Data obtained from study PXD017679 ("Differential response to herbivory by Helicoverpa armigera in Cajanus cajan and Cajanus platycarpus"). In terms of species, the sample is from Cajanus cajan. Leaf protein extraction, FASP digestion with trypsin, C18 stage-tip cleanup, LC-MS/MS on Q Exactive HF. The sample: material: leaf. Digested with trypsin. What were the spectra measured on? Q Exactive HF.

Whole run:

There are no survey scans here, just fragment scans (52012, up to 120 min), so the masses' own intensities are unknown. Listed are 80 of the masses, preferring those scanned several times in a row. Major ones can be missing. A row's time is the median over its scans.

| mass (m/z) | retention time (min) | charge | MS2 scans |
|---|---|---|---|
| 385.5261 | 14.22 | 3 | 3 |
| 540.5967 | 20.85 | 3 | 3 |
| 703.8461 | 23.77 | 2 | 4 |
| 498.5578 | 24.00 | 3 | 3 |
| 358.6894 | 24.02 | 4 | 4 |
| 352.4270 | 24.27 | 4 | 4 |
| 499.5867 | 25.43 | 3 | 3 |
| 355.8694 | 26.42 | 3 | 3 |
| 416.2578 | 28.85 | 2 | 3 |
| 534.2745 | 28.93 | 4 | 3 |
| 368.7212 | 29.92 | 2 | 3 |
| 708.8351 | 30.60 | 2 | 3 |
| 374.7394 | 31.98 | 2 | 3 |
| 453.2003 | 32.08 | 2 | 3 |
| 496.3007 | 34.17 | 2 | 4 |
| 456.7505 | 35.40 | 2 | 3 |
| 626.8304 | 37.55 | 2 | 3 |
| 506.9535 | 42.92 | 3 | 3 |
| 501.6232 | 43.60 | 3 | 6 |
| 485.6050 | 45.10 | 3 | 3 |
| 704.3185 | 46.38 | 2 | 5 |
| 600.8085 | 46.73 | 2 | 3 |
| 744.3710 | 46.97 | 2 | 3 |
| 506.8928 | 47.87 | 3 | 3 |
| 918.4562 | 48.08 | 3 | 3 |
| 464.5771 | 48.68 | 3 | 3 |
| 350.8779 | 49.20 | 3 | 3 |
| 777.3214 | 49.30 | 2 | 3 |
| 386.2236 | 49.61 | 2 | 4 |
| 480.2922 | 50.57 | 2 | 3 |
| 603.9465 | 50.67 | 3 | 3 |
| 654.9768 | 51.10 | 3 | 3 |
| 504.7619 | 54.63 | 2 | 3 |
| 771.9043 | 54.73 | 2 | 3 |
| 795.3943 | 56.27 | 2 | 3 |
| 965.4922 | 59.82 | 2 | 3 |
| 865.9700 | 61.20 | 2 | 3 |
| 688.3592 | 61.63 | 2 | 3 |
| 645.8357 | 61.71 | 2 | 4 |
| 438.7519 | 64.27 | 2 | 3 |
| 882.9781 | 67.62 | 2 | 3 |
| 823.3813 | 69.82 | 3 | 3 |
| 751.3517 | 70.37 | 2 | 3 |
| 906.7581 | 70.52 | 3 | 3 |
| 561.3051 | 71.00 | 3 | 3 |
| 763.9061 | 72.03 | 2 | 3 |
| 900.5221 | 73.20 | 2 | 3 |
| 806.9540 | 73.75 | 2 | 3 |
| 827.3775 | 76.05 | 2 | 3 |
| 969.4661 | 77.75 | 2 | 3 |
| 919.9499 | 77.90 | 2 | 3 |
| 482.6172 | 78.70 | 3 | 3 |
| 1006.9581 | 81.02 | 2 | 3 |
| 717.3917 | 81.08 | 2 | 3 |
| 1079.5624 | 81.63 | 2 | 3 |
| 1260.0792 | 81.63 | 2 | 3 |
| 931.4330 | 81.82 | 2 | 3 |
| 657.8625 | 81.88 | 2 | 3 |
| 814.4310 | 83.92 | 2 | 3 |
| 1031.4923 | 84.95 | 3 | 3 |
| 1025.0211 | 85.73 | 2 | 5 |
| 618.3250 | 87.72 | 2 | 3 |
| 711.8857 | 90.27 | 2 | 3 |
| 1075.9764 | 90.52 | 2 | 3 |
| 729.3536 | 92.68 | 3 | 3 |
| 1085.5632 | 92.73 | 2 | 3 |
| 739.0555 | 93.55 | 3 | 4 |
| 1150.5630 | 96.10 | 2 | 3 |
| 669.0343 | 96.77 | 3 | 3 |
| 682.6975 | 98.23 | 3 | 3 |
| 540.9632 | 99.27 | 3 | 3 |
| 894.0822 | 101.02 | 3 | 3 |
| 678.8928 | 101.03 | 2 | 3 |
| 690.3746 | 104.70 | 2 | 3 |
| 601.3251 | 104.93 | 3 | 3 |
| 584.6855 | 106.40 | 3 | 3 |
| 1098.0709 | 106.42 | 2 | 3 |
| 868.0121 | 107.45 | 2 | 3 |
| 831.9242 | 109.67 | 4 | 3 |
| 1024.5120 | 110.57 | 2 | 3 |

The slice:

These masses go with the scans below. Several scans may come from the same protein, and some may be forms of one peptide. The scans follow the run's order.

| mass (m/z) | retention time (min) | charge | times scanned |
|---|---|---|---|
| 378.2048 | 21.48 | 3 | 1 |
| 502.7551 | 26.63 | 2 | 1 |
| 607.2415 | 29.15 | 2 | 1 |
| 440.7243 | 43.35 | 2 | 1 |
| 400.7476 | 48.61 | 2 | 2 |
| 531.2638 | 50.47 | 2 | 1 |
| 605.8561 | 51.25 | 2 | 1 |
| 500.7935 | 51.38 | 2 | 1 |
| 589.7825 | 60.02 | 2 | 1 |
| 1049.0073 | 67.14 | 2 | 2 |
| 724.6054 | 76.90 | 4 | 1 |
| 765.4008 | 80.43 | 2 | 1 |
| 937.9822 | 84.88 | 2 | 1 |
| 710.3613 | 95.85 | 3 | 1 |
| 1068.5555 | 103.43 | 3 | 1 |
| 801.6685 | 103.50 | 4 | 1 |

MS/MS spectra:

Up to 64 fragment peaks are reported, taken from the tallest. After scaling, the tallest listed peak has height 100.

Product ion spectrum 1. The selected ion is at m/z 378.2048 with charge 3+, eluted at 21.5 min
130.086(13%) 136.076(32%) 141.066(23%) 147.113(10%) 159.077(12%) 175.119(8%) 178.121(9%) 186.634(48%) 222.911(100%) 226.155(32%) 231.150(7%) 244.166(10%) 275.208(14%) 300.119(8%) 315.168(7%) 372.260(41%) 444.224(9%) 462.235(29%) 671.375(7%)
Explained peaks:
ion	m/z
y(3)^2+	186.634
y(3)	372.260
internal-PK	226.155
b(4)	462.235
y(2)	275.208
y(1)-NH3	130.086
a(2)	159.077
y(1)	147.113
b(4)-H2O	444.224
y(3)-NH3^2+	178.121
internal-PSD	300.119
y(6)	671.375
b(3)	315.168
ID: GEKFPSDPKK [secure]

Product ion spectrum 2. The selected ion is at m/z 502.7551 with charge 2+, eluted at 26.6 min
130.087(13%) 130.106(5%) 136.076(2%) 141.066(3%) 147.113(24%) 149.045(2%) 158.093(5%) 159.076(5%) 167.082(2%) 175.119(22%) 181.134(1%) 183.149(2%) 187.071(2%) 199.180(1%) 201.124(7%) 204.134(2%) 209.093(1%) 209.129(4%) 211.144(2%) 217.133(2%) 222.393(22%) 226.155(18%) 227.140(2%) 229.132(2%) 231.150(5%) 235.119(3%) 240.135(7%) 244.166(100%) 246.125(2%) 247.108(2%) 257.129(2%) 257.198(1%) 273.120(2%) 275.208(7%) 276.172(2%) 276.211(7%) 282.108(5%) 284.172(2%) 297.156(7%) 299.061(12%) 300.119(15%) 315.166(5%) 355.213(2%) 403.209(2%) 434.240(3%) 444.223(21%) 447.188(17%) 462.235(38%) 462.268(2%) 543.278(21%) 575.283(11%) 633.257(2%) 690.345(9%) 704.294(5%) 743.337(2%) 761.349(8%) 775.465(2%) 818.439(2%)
Compared with scan 1, the neutral mass is about 128.10 Da lighter. Shared peaks include scan 1's b(3), b(4) and y(1). Shifted by that mass: scan 1's y(3) to 244.166 (y(2) here), y(6) to 543.278 (y(5) here).
Explained peaks:
ion	m/z
y(2)	244.166
b(4)	462.235
y(1)	147.113
y(5)	543.278
b(4)-H2O	444.223
y(2)-H2O	226.155
internal-FPSD	447.188
internal-PSD	300.119
y(1)-NH3	130.087
y(6)	690.345
b(7)	761.349
b(3)-H2O	297.156
internal-PSD-H2O	282.108
b(3)	315.166
a(2)	159.076
a(4)	434.240
internal-KF	276.172
b(7)-H2O	743.337
b(2)	187.071
y(7)	818.439
y(2)-NH3	227.140
ID: GEKFPSDPK [secure]

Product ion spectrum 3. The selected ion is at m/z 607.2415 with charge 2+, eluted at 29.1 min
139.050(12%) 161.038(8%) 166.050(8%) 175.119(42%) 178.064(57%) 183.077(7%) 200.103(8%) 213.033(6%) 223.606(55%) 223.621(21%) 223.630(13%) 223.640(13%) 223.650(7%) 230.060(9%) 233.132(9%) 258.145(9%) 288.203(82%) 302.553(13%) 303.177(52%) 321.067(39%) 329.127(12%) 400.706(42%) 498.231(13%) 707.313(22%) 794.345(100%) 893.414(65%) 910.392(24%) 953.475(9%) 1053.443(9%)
Explained peaks:
ion	m/z
y(7)	794.345
y(2)	288.203
y(8)	893.414
y(1)	175.119
b(2)	321.067
y(6)	707.313
y(9)	1053.443
ID: C(cam)C(cam)VSGC(cam)SDIR [secure]

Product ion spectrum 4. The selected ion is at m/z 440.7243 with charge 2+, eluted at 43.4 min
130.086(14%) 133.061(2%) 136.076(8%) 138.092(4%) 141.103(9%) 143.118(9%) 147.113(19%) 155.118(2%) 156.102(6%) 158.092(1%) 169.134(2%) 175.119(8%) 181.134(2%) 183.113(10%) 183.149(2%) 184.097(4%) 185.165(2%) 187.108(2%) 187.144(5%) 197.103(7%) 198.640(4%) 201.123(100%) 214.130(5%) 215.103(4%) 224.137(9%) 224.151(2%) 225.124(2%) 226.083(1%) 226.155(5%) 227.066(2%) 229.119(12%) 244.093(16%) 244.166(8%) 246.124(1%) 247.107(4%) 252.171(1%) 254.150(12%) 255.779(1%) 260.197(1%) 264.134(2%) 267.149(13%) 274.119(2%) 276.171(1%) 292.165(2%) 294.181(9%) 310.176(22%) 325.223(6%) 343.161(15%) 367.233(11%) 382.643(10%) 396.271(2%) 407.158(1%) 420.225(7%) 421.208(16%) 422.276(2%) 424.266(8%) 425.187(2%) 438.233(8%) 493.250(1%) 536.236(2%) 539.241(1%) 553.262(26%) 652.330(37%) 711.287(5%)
Explained peaks:
ion	m/z
a(2)	201.123
y(5)	652.330
y(4)	553.262
y(2)	310.176
y(1)	147.113
y(3)-NH3	421.208
internal-DQ	244.093
internal-VDQ	343.161
y(1)-NH3	130.086
b(2)	229.119
imm(Y)	136.076
y(3)	438.233
y(3)-H2O	420.225
internal-VD	215.103
y(2)-H2O	292.165
y(4)-NH3	536.236
internal-VD-CO	187.108
internal-DQY	407.158
ID: DLVDQYK [probable]

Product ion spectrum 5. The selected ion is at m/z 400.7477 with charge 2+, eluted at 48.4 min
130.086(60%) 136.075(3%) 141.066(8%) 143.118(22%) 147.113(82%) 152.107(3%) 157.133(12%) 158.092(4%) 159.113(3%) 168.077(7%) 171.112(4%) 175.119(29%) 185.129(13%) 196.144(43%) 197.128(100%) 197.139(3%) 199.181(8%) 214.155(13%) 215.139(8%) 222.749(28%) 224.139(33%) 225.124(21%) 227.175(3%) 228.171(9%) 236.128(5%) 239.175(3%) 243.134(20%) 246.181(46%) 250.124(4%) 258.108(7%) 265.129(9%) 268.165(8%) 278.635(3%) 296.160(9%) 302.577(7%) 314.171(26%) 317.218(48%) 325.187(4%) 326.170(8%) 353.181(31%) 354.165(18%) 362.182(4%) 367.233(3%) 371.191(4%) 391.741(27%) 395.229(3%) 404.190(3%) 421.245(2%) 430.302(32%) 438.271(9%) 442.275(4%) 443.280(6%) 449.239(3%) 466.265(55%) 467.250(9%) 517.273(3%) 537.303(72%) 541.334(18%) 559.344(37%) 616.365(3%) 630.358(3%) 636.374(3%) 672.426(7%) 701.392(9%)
Explained peaks:
ion	m/z
y(1)	147.113
b(5)-H2O	537.303
y(1)-NH3	130.086
b(4)-H2O	466.265
y(3)	317.218
y(2)	246.181
y(5)	559.344
b(2)-H2O	224.139
y(4)	430.302
b(3)-H2O	353.181
prec-H2O^2+	391.741
internal-ELA	314.171
internal-AV-CO	143.118
b(2)-NH3	225.124
internal-LE	243.134
y(5)-H2O	541.334
b(3)-NH3	354.165
a(2)	214.155
internal-LA	185.129
internal-LA-CO	157.133
y(2)-H2O	228.171
b(4)-NH3	467.250
internal-ELA-H2O	296.160
internal-LE-CO	215.139
y(6)	672.426
internal-AV	171.112
b(3)	371.191
b(6)-H2O	636.374
ID: QLELAVK [probable]

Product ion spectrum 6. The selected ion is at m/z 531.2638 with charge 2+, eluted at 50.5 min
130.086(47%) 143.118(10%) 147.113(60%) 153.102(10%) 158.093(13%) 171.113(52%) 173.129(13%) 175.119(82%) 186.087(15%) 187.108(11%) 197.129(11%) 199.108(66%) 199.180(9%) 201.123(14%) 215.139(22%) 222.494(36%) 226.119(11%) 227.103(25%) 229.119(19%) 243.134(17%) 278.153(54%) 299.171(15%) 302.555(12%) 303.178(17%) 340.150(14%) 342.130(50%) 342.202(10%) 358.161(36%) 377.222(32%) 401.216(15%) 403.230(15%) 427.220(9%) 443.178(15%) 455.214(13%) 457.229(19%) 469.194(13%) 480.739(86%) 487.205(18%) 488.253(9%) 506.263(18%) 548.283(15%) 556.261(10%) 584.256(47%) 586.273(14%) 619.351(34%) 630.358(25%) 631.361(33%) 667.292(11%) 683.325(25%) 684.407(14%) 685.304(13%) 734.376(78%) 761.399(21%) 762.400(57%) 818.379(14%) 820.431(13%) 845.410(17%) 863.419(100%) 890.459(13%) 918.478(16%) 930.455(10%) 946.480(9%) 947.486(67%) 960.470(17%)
Explained peaks:
ion	m/z
y(7)	863.419
y(8)^2+	480.739
y(6)	734.376
b(2)	199.108
y(1)	147.113
y(2)	278.153
a(2)	171.113
internal-PED	342.130
y(1)-NH3	130.086
internal-PEDLE	584.256
internal-EDL	358.161
y(5)	619.351
y(3)	377.222
internal-PE	227.103
internal-PEDLEV	683.325
internal-LE-CO	215.139
internal-DLEV	457.229
internal-DL	229.119
y(4)	506.263
internal-EDLE	487.205
internal-LE	243.134
y(7)-H2O	845.410
y(8)	960.470
b(4)	443.178
internal-DL-CO	201.123
internal-EDL-H2O	340.150
internal-PEDL	455.214
b(6)	685.304
b(6)-H2O	667.292
b(5)	556.261
internal-LEV	342.202
y(4)-H2O	488.253
ID: TPEDLEVMK [secure]
Apparently also in the isolation window: IGQMVQIDR [z=2] - y(1) 175.119, b(3) 299.171, y(3) 403.230, y(5) 630.358, y(6) 761.399, y(8) 946.480

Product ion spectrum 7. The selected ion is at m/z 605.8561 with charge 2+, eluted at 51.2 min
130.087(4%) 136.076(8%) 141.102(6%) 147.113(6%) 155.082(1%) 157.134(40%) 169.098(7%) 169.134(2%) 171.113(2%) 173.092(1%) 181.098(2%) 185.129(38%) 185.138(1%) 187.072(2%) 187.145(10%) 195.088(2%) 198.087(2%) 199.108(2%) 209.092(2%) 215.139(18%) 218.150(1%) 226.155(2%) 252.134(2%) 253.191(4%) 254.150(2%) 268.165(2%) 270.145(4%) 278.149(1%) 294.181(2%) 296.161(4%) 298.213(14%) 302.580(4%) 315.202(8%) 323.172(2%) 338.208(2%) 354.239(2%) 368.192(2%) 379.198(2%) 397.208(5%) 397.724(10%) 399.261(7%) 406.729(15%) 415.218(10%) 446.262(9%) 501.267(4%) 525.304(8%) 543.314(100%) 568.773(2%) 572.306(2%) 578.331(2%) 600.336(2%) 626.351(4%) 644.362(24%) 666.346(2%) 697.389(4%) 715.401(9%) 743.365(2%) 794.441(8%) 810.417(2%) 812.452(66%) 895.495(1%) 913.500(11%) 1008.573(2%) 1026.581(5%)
Explained peaks:
ion	m/z
y(5)	543.314
y(8)	812.452
a(2)	157.134
b(2)	185.129
y(6)	644.362
internal-LT	215.139
y(8)^2+	406.729
b(3)	298.213
y(9)	913.500
internal-LT-CO	187.145
y(8)-H2O^2+	397.724
y(4)	446.262
y(7)	715.401
y(8)-H2O	794.441
y(5)-H2O	525.304
b(4)	399.261
internal-PA	169.098
internal-PA-CO	141.102
y(1)	147.113
y(10)	1026.581
internal-TPPT	397.208
internal-TPP	296.161
y(6)-H2O	626.351
y(1)-NH3	130.087
internal-TPA	270.145
y(7)-H2O	697.389
internal-TPA-H2O	252.134
y(10)-H2O	1008.573
internal-TP-H2O	181.098
internal-TP-CO	171.113
internal-TP	199.108
internal-TPP-H2O	278.149
internal-AT	173.092
y(9)-H2O	895.495
internal-AT-H2O	155.082
ID: AILTPATPPTTK [secure]

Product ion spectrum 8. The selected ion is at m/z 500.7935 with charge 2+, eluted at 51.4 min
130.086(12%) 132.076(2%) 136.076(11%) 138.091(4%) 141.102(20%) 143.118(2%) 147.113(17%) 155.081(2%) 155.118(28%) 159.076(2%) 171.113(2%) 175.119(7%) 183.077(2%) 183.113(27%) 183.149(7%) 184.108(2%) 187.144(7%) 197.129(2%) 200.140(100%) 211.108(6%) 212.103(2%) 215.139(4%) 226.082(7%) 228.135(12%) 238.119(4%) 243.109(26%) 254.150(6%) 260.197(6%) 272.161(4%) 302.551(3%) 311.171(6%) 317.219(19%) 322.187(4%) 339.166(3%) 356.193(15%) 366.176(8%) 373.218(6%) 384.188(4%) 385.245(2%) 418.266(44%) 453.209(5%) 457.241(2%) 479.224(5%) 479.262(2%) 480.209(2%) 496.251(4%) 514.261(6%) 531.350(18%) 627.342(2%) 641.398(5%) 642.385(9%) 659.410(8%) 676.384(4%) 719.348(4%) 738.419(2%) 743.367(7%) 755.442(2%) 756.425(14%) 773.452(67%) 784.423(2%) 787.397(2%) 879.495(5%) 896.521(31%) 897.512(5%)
Explained peaks:
ion	m/z
a(2)	200.140
y(7)	773.452
y(4)	418.266
internal-NQ	243.109
y(3)	317.219
y(5)	531.350
y(1)	147.113
internal-INQ	356.193
y(7)-NH3	756.425
y(1)-NH3	130.086
b(2)	228.135
y(6)-NH3	642.385
y(6)	659.410
internal-IT-CO	187.144
internal-ITG-H2O	254.150
b(2)-NH3	211.108
y(2)	260.197
y(6)-H2O	641.398
b(4)-NH3	453.209
internal-IT	215.139
internal-ITG	272.161
internal-GL	171.113
internal-GL-CO	143.118
internal-NQIT	457.241
y(7)-H2O	755.442
internal-IT-H2O	197.129
internal-TG	159.076
internal-ITGL	385.245
ID: NINQITGLK [secure]

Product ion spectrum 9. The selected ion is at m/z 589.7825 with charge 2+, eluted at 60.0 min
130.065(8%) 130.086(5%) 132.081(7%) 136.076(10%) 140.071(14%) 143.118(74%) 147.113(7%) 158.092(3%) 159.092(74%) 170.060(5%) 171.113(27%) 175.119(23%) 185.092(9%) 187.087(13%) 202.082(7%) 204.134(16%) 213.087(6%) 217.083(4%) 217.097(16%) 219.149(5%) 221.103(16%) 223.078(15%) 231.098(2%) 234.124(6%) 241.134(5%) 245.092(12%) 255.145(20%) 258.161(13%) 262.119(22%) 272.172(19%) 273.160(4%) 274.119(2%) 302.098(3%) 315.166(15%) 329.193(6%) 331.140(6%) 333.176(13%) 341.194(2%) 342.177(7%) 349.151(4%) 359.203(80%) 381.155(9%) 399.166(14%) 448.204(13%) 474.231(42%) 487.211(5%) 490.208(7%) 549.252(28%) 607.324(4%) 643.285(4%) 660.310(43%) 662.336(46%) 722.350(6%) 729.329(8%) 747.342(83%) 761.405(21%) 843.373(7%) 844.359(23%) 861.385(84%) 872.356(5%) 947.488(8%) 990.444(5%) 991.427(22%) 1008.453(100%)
Explained peaks:
ion	m/z
y(8)	1008.453
y(7)	861.385
y(6)	747.342
y(3)	359.203
imm(W)	159.092
a(2)	143.118
y(5)	660.310
y(4)	474.231
b(2)	171.113
y(7)-NH3	844.359
y(1)	175.119
internal-FN	262.119
y(8)-NH3	991.427
y(2)-NH3	255.145
y(2)	272.172
internal-SP	185.092
y(6)-H2O	729.329
y(7)-H2O	843.373
y(3)-NH3	342.177
internal-NS	202.082
internal-FN-CO	234.124
internal-FNS-H2O	331.140
y(8)-H2O	990.444
internal-FNS	349.151
y(5)-NH3	643.285
y(1)-NH3	158.092
internal-SW	274.119
y(3)-H2O	341.194
ID: AVFNSWDSPR [secure]

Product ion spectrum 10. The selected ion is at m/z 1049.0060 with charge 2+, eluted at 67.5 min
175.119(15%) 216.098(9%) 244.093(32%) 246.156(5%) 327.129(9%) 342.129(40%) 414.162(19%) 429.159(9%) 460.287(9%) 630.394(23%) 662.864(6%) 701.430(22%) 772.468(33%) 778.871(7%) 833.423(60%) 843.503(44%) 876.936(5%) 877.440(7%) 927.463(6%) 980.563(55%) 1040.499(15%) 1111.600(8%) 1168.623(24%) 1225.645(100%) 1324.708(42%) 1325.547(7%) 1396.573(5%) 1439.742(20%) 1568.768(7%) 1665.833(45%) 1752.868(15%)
Explained peaks:
ion	m/z
y(13)	1225.645
y(17)^2+	833.423
y(10)	980.563
y(17)	1665.833
y(9)	843.503
y(14)	1324.708
internal-PED	342.129
y(8)	772.468
b(2)	244.093
y(12)	1168.623
y(6)	630.394
y(7)	701.430
y(15)	1439.742
b(4)-H2O	414.162
y(1)	175.119
prec-NH3^2+	1040.499
y(18)	1752.868
b(3)-H2O	327.129
internal-SPED	429.159
y(4)	460.287
a(2)	216.098
y(11)	1111.600
y(18)^2+ isotope	877.440
b(13)	1325.547
y(14)^2+	662.864
y(19)^2+	927.463
b(14)	1396.573
y(18)^2+	876.936
y(2)	246.156
ID: NETSPEDVGGMHAAAGILTAR [secure]

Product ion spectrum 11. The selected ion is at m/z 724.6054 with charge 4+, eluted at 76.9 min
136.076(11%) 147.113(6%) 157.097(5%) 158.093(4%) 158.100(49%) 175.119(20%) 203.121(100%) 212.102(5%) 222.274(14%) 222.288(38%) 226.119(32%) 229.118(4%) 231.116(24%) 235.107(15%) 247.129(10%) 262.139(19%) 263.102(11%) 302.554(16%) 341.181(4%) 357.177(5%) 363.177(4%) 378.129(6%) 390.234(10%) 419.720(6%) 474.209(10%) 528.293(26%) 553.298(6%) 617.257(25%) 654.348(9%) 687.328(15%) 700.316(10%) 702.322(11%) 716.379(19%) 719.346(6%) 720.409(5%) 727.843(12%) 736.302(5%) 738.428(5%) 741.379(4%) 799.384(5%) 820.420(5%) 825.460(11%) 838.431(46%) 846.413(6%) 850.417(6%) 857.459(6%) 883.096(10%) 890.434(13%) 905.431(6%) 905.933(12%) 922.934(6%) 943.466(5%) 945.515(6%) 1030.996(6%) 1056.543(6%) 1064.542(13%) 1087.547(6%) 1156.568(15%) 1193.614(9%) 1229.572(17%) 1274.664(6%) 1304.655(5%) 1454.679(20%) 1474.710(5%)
Explained peaks:
ion	m/z
a(2)	203.121
y(7)	838.431
internal-PQFED	617.257
b(2)	231.116
y(12)	1454.679
y(2)	262.139
y(10)	1229.572
y(12)^2+	727.843
imm(Y)	136.076
y(3)	390.234
y(5)	654.348
internal-PQHLDQ	719.346
y(4)	553.298
y(17)^2+	1030.996
y(1)	147.113
y(18)^2+	1087.547
y(7)^2+	419.720
internal-LDQ	357.177
b(11)	1304.655
y(7)-H2O	820.420
internal-PQH	363.177
y(6)	741.379
ID: MVEPQHLDQLLHPQFEDPSTYKDK [secure]

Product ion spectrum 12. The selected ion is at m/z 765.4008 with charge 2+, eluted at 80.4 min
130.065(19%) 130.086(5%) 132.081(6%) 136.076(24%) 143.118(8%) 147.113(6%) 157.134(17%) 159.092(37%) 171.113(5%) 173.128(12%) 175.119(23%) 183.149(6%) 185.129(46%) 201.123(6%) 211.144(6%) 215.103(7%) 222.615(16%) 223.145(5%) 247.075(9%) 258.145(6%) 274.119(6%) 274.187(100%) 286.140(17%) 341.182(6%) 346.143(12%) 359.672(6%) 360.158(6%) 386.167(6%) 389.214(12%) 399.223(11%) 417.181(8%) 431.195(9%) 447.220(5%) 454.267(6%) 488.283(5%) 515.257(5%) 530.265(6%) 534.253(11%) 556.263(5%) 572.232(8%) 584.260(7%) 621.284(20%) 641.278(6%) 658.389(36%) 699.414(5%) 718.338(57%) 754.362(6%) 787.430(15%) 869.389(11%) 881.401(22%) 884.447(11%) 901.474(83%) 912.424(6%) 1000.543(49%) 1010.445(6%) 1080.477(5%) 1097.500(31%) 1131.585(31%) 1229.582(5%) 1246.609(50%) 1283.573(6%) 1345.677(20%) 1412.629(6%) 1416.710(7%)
Explained peaks:
ion	m/z
y(2)	274.187
y(8)	901.474
y(11)	1246.609
y(9)	1000.543
b(2)	185.129
y(6)	658.389
y(10)	1131.585
y(1)	175.119
y(12)	1345.677
a(2)	157.134
internal-AVD	286.140
y(7)	787.430
internal-VDM	346.143
y(3)	389.214
y(8)-NH3	884.447
b(4)	399.223
internal-DM	247.075
internal-AVDM	417.181
internal-AV-CO	143.118
y(13)	1416.710
internal-VD	215.103
b(5)	530.265
y(11)-NH3	1229.582
y(4)	488.283
internal-AV	171.113
ID: IAVDMVNEGLVDVR [secure]

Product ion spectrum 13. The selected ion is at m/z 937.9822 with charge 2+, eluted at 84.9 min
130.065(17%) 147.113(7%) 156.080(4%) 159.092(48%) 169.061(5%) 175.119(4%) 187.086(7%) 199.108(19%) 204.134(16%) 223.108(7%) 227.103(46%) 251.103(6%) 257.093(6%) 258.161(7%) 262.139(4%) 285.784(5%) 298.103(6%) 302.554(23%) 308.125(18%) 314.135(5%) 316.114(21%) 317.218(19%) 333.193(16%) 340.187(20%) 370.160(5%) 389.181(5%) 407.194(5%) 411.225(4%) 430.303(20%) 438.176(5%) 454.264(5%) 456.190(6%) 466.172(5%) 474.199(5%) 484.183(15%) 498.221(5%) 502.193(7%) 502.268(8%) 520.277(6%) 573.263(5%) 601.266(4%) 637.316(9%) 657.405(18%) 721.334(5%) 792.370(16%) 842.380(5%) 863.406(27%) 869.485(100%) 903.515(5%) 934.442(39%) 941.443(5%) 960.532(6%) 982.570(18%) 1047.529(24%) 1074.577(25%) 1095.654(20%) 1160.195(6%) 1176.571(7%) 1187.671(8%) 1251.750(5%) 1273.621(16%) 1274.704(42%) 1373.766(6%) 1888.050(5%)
Explained peaks:
ion	m/z
imm(W)	159.092
y(13)	1274.704
y(11)	1074.577
b(3)	316.114
y(4)	430.303
y(3)	317.218
y(2)	204.134
b(4)-H2O	484.183
y(12)	1187.671
y(1)	147.113
b(4)	502.193
y(14)	1373.766
b(3)-H2O	298.103
y(10)	960.532
y(9)	903.515
b(2)-H2O	169.061
a(5)	573.263
a(4)	474.199
b(5)	601.266
ID: EGEWVSLNGSTGEVILGK [secure]

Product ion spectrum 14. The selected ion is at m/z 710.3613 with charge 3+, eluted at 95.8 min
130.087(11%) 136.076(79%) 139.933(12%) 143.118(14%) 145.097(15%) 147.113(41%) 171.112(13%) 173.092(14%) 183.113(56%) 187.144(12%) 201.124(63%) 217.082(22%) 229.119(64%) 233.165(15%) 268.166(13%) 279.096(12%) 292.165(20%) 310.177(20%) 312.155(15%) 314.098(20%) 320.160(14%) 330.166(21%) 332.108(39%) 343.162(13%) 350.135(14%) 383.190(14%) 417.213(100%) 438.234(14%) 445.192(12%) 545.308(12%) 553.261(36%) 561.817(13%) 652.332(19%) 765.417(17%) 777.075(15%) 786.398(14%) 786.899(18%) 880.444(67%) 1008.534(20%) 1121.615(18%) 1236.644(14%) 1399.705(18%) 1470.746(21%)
Compared with scan 4, this peptide measures about 1248.63 Da heavier. Shared peaks include scan 4's y(1), y(2), y(3), y(4) and y(5).
Explained peaks:
ion	m/z
imm(Y)	136.076
y(7)	880.444
b(2)	229.119
a(2)	201.124
y(1)	147.113
internal-DTD	332.108
y(4)	553.261
internal-DT	217.082
b(3)	330.166
y(12)	1470.746
y(2)-H2O	292.165
y(2)	310.177
internal-DTD-H2O	314.098
y(8)	1008.534
y(5)	652.332
y(9)	1121.615
y(11)	1399.705
y(13)^2+ isotope	786.899
y(6)	765.417
internal-TA-CO	145.097
b(3)-H2O	312.155
y(10)	1236.644
y(13)^2+	786.398
y(3)	438.234
internal-TA	173.092
internal-AYD	350.135
internal-VDQ	343.162
internal-YD	279.096
b(4)	445.192
y(1)-NH3	130.087
ID: LDTDLTAYDLKDLVDQYK [secure]

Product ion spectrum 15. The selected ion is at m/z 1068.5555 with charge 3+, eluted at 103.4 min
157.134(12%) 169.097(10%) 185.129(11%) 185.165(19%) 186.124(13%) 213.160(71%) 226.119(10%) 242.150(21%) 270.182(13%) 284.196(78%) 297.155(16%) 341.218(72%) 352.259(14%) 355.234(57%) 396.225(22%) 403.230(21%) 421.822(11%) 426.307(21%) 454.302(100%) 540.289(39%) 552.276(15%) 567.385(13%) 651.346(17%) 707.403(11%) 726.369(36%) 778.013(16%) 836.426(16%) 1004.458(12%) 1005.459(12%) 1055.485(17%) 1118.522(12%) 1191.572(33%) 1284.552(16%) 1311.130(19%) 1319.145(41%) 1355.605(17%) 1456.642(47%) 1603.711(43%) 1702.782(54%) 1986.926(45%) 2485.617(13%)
Explained peaks:
ion	m/z
b(5)	454.302
b(3)	284.196
b(2)	213.160
internal-IAIG	355.234
y(15)	1702.782
y(13)	1456.642
y(18)	1986.926
y(14)	1603.711
y(26)^2+	1319.145
y(5)	540.289
y(6)	726.369
y(23)^2+	1191.572
internal-PGAAV	396.225
internal-AIG	242.150
y(4)	403.230
a(5)	426.307
a(2)	185.165
y(12)	1355.605
y(9)	1055.485
y(11)	1284.552
internal-PGAA	297.155
y(2)-H2O	186.124
b(6)	567.385
internal-IA-CO	157.134
internal-IA	185.129
internal-PGA	226.119
internal-PA	169.097
ID: VIAIGLPASPGAAVGQVVFTANDAEEWHAQGK [probable]

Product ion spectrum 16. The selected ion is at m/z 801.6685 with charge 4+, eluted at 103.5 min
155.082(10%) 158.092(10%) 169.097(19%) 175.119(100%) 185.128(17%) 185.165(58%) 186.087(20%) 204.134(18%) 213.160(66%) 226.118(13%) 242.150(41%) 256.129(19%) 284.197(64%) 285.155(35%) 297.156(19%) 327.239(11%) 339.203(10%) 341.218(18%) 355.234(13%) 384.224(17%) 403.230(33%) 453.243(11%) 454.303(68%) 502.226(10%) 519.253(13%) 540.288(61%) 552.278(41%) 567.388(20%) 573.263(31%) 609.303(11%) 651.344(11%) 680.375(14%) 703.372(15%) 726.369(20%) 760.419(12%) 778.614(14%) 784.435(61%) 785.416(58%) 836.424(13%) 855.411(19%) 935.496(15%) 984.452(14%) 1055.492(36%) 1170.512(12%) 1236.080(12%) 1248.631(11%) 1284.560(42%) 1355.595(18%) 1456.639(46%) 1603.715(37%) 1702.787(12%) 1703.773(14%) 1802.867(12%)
Same neutral mass as scan 15, in a different charge state and at about the same time. Recurring here: scan 15's y(5), y(6), y(9), y(11), y(12), y(13), y(14) and y(15).
Explained peaks:
ion	m/z
b(5)	454.303
b(2)	213.160
b(3)	284.197
y(5)	540.288
a(2)	185.165
y(13)	1456.639
y(11)	1284.560
internal-AIG	242.150
y(14)	1603.715
y(9)	1055.492
internal-VGQ	285.155
y(4)	403.230
internal-GQ	186.087
b(6)	567.388
y(6)	726.369
internal-PGAA	297.156
internal-PA	169.097
y(7)	855.411
internal-PAS	256.129
y(2)	204.134
y(12)	1355.595
internal-VGQV	384.224
internal-IA	185.128
y(8)	984.452
internal-PGA	226.118
internal-IAIG	355.234
y(15)	1702.787
y(10)	1170.512
internal-PGAAVG	453.243
internal-GQ-CO	158.092
internal-PG	155.082
internal-GLPA	339.203
ID: VIAIGLPASPGAAVGQVVFTANDAEEWHAQGK [secure]

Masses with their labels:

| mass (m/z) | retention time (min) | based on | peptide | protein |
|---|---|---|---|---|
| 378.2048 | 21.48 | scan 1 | GEKFPSDPKK | Pyruvate, phosphate dikinase (A0A151STM8) |
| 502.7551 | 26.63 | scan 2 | GEKFPSDPK | Pyruvate, phosphate dikinase (A0A151STM8) |
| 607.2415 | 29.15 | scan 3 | C(cam)C(cam)VSGC(cam)SDIR | Pyruvate, phosphate dikinase (A0A151STM8) |
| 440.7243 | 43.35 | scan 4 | DLVDQYK | Pyruvate, phosphate dikinase (A0A151STM8) |
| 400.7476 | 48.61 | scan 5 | QLELAVK | Pyruvate, phosphate dikinase (A0A151STM8) |
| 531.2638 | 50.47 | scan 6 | TPEDLEVMK | Pyruvate, phosphate dikinase (A0A151STM8) |
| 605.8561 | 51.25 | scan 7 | AILTPATPPTTK | Pyruvate, phosphate dikinase (A0A151STM8) |
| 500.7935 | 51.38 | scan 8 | NINQITGLK | Pyruvate, phosphate dikinase (A0A151STM8) |
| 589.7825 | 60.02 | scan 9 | AVFNSWDSPR | Pyruvate, phosphate dikinase (A0A151STM8) |
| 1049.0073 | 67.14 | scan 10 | NETSPEDVGGMHAAAGILTAR | Pyruvate, phosphate dikinase (A0A151STM8) |
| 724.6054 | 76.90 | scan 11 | MVEPQHLDQLLHPQFEDPSTYKDK | Pyruvate, phosphate dikinase (A0A151STM8) |
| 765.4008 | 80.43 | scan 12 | IAVDMVNEGLVDVR | Pyruvate, phosphate dikinase (A0A151STM8) |
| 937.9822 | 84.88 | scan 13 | EGEWVSLNGSTGEVILGK | Pyruvate, phosphate dikinase (A0A151STM8) |
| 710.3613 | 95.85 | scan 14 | LDTDLTAYDLKDLVDQYK | Pyruvate, phosphate dikinase (A0A151STM8) |
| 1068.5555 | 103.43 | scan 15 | VIAIGLPASPGAAVGQVVFTANDAEEWHAQGK | Pyruvate, phosphate dikinase (A0A151STM8) |
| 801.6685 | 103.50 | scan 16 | VIAIGLPASPGAAVGQVVFTANDAEEWHAQGK | Pyruvate, phosphate dikinase (A0A151STM8) |

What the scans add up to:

- Scans 1, 2, 3, 4, 5, 6, 7, 8, 9, 10, 11, 12, 13, 14, 15 and 16: 15 peptides of Pyruvate, phosphate dikinase (KK1_004445, A0A151STM8). These scans cover residues 63-74, 242-259, 267-293, 299-307, 361-369, 423-436, 441-496, 503-523, 540-549 and 566-583 of its 939 residues.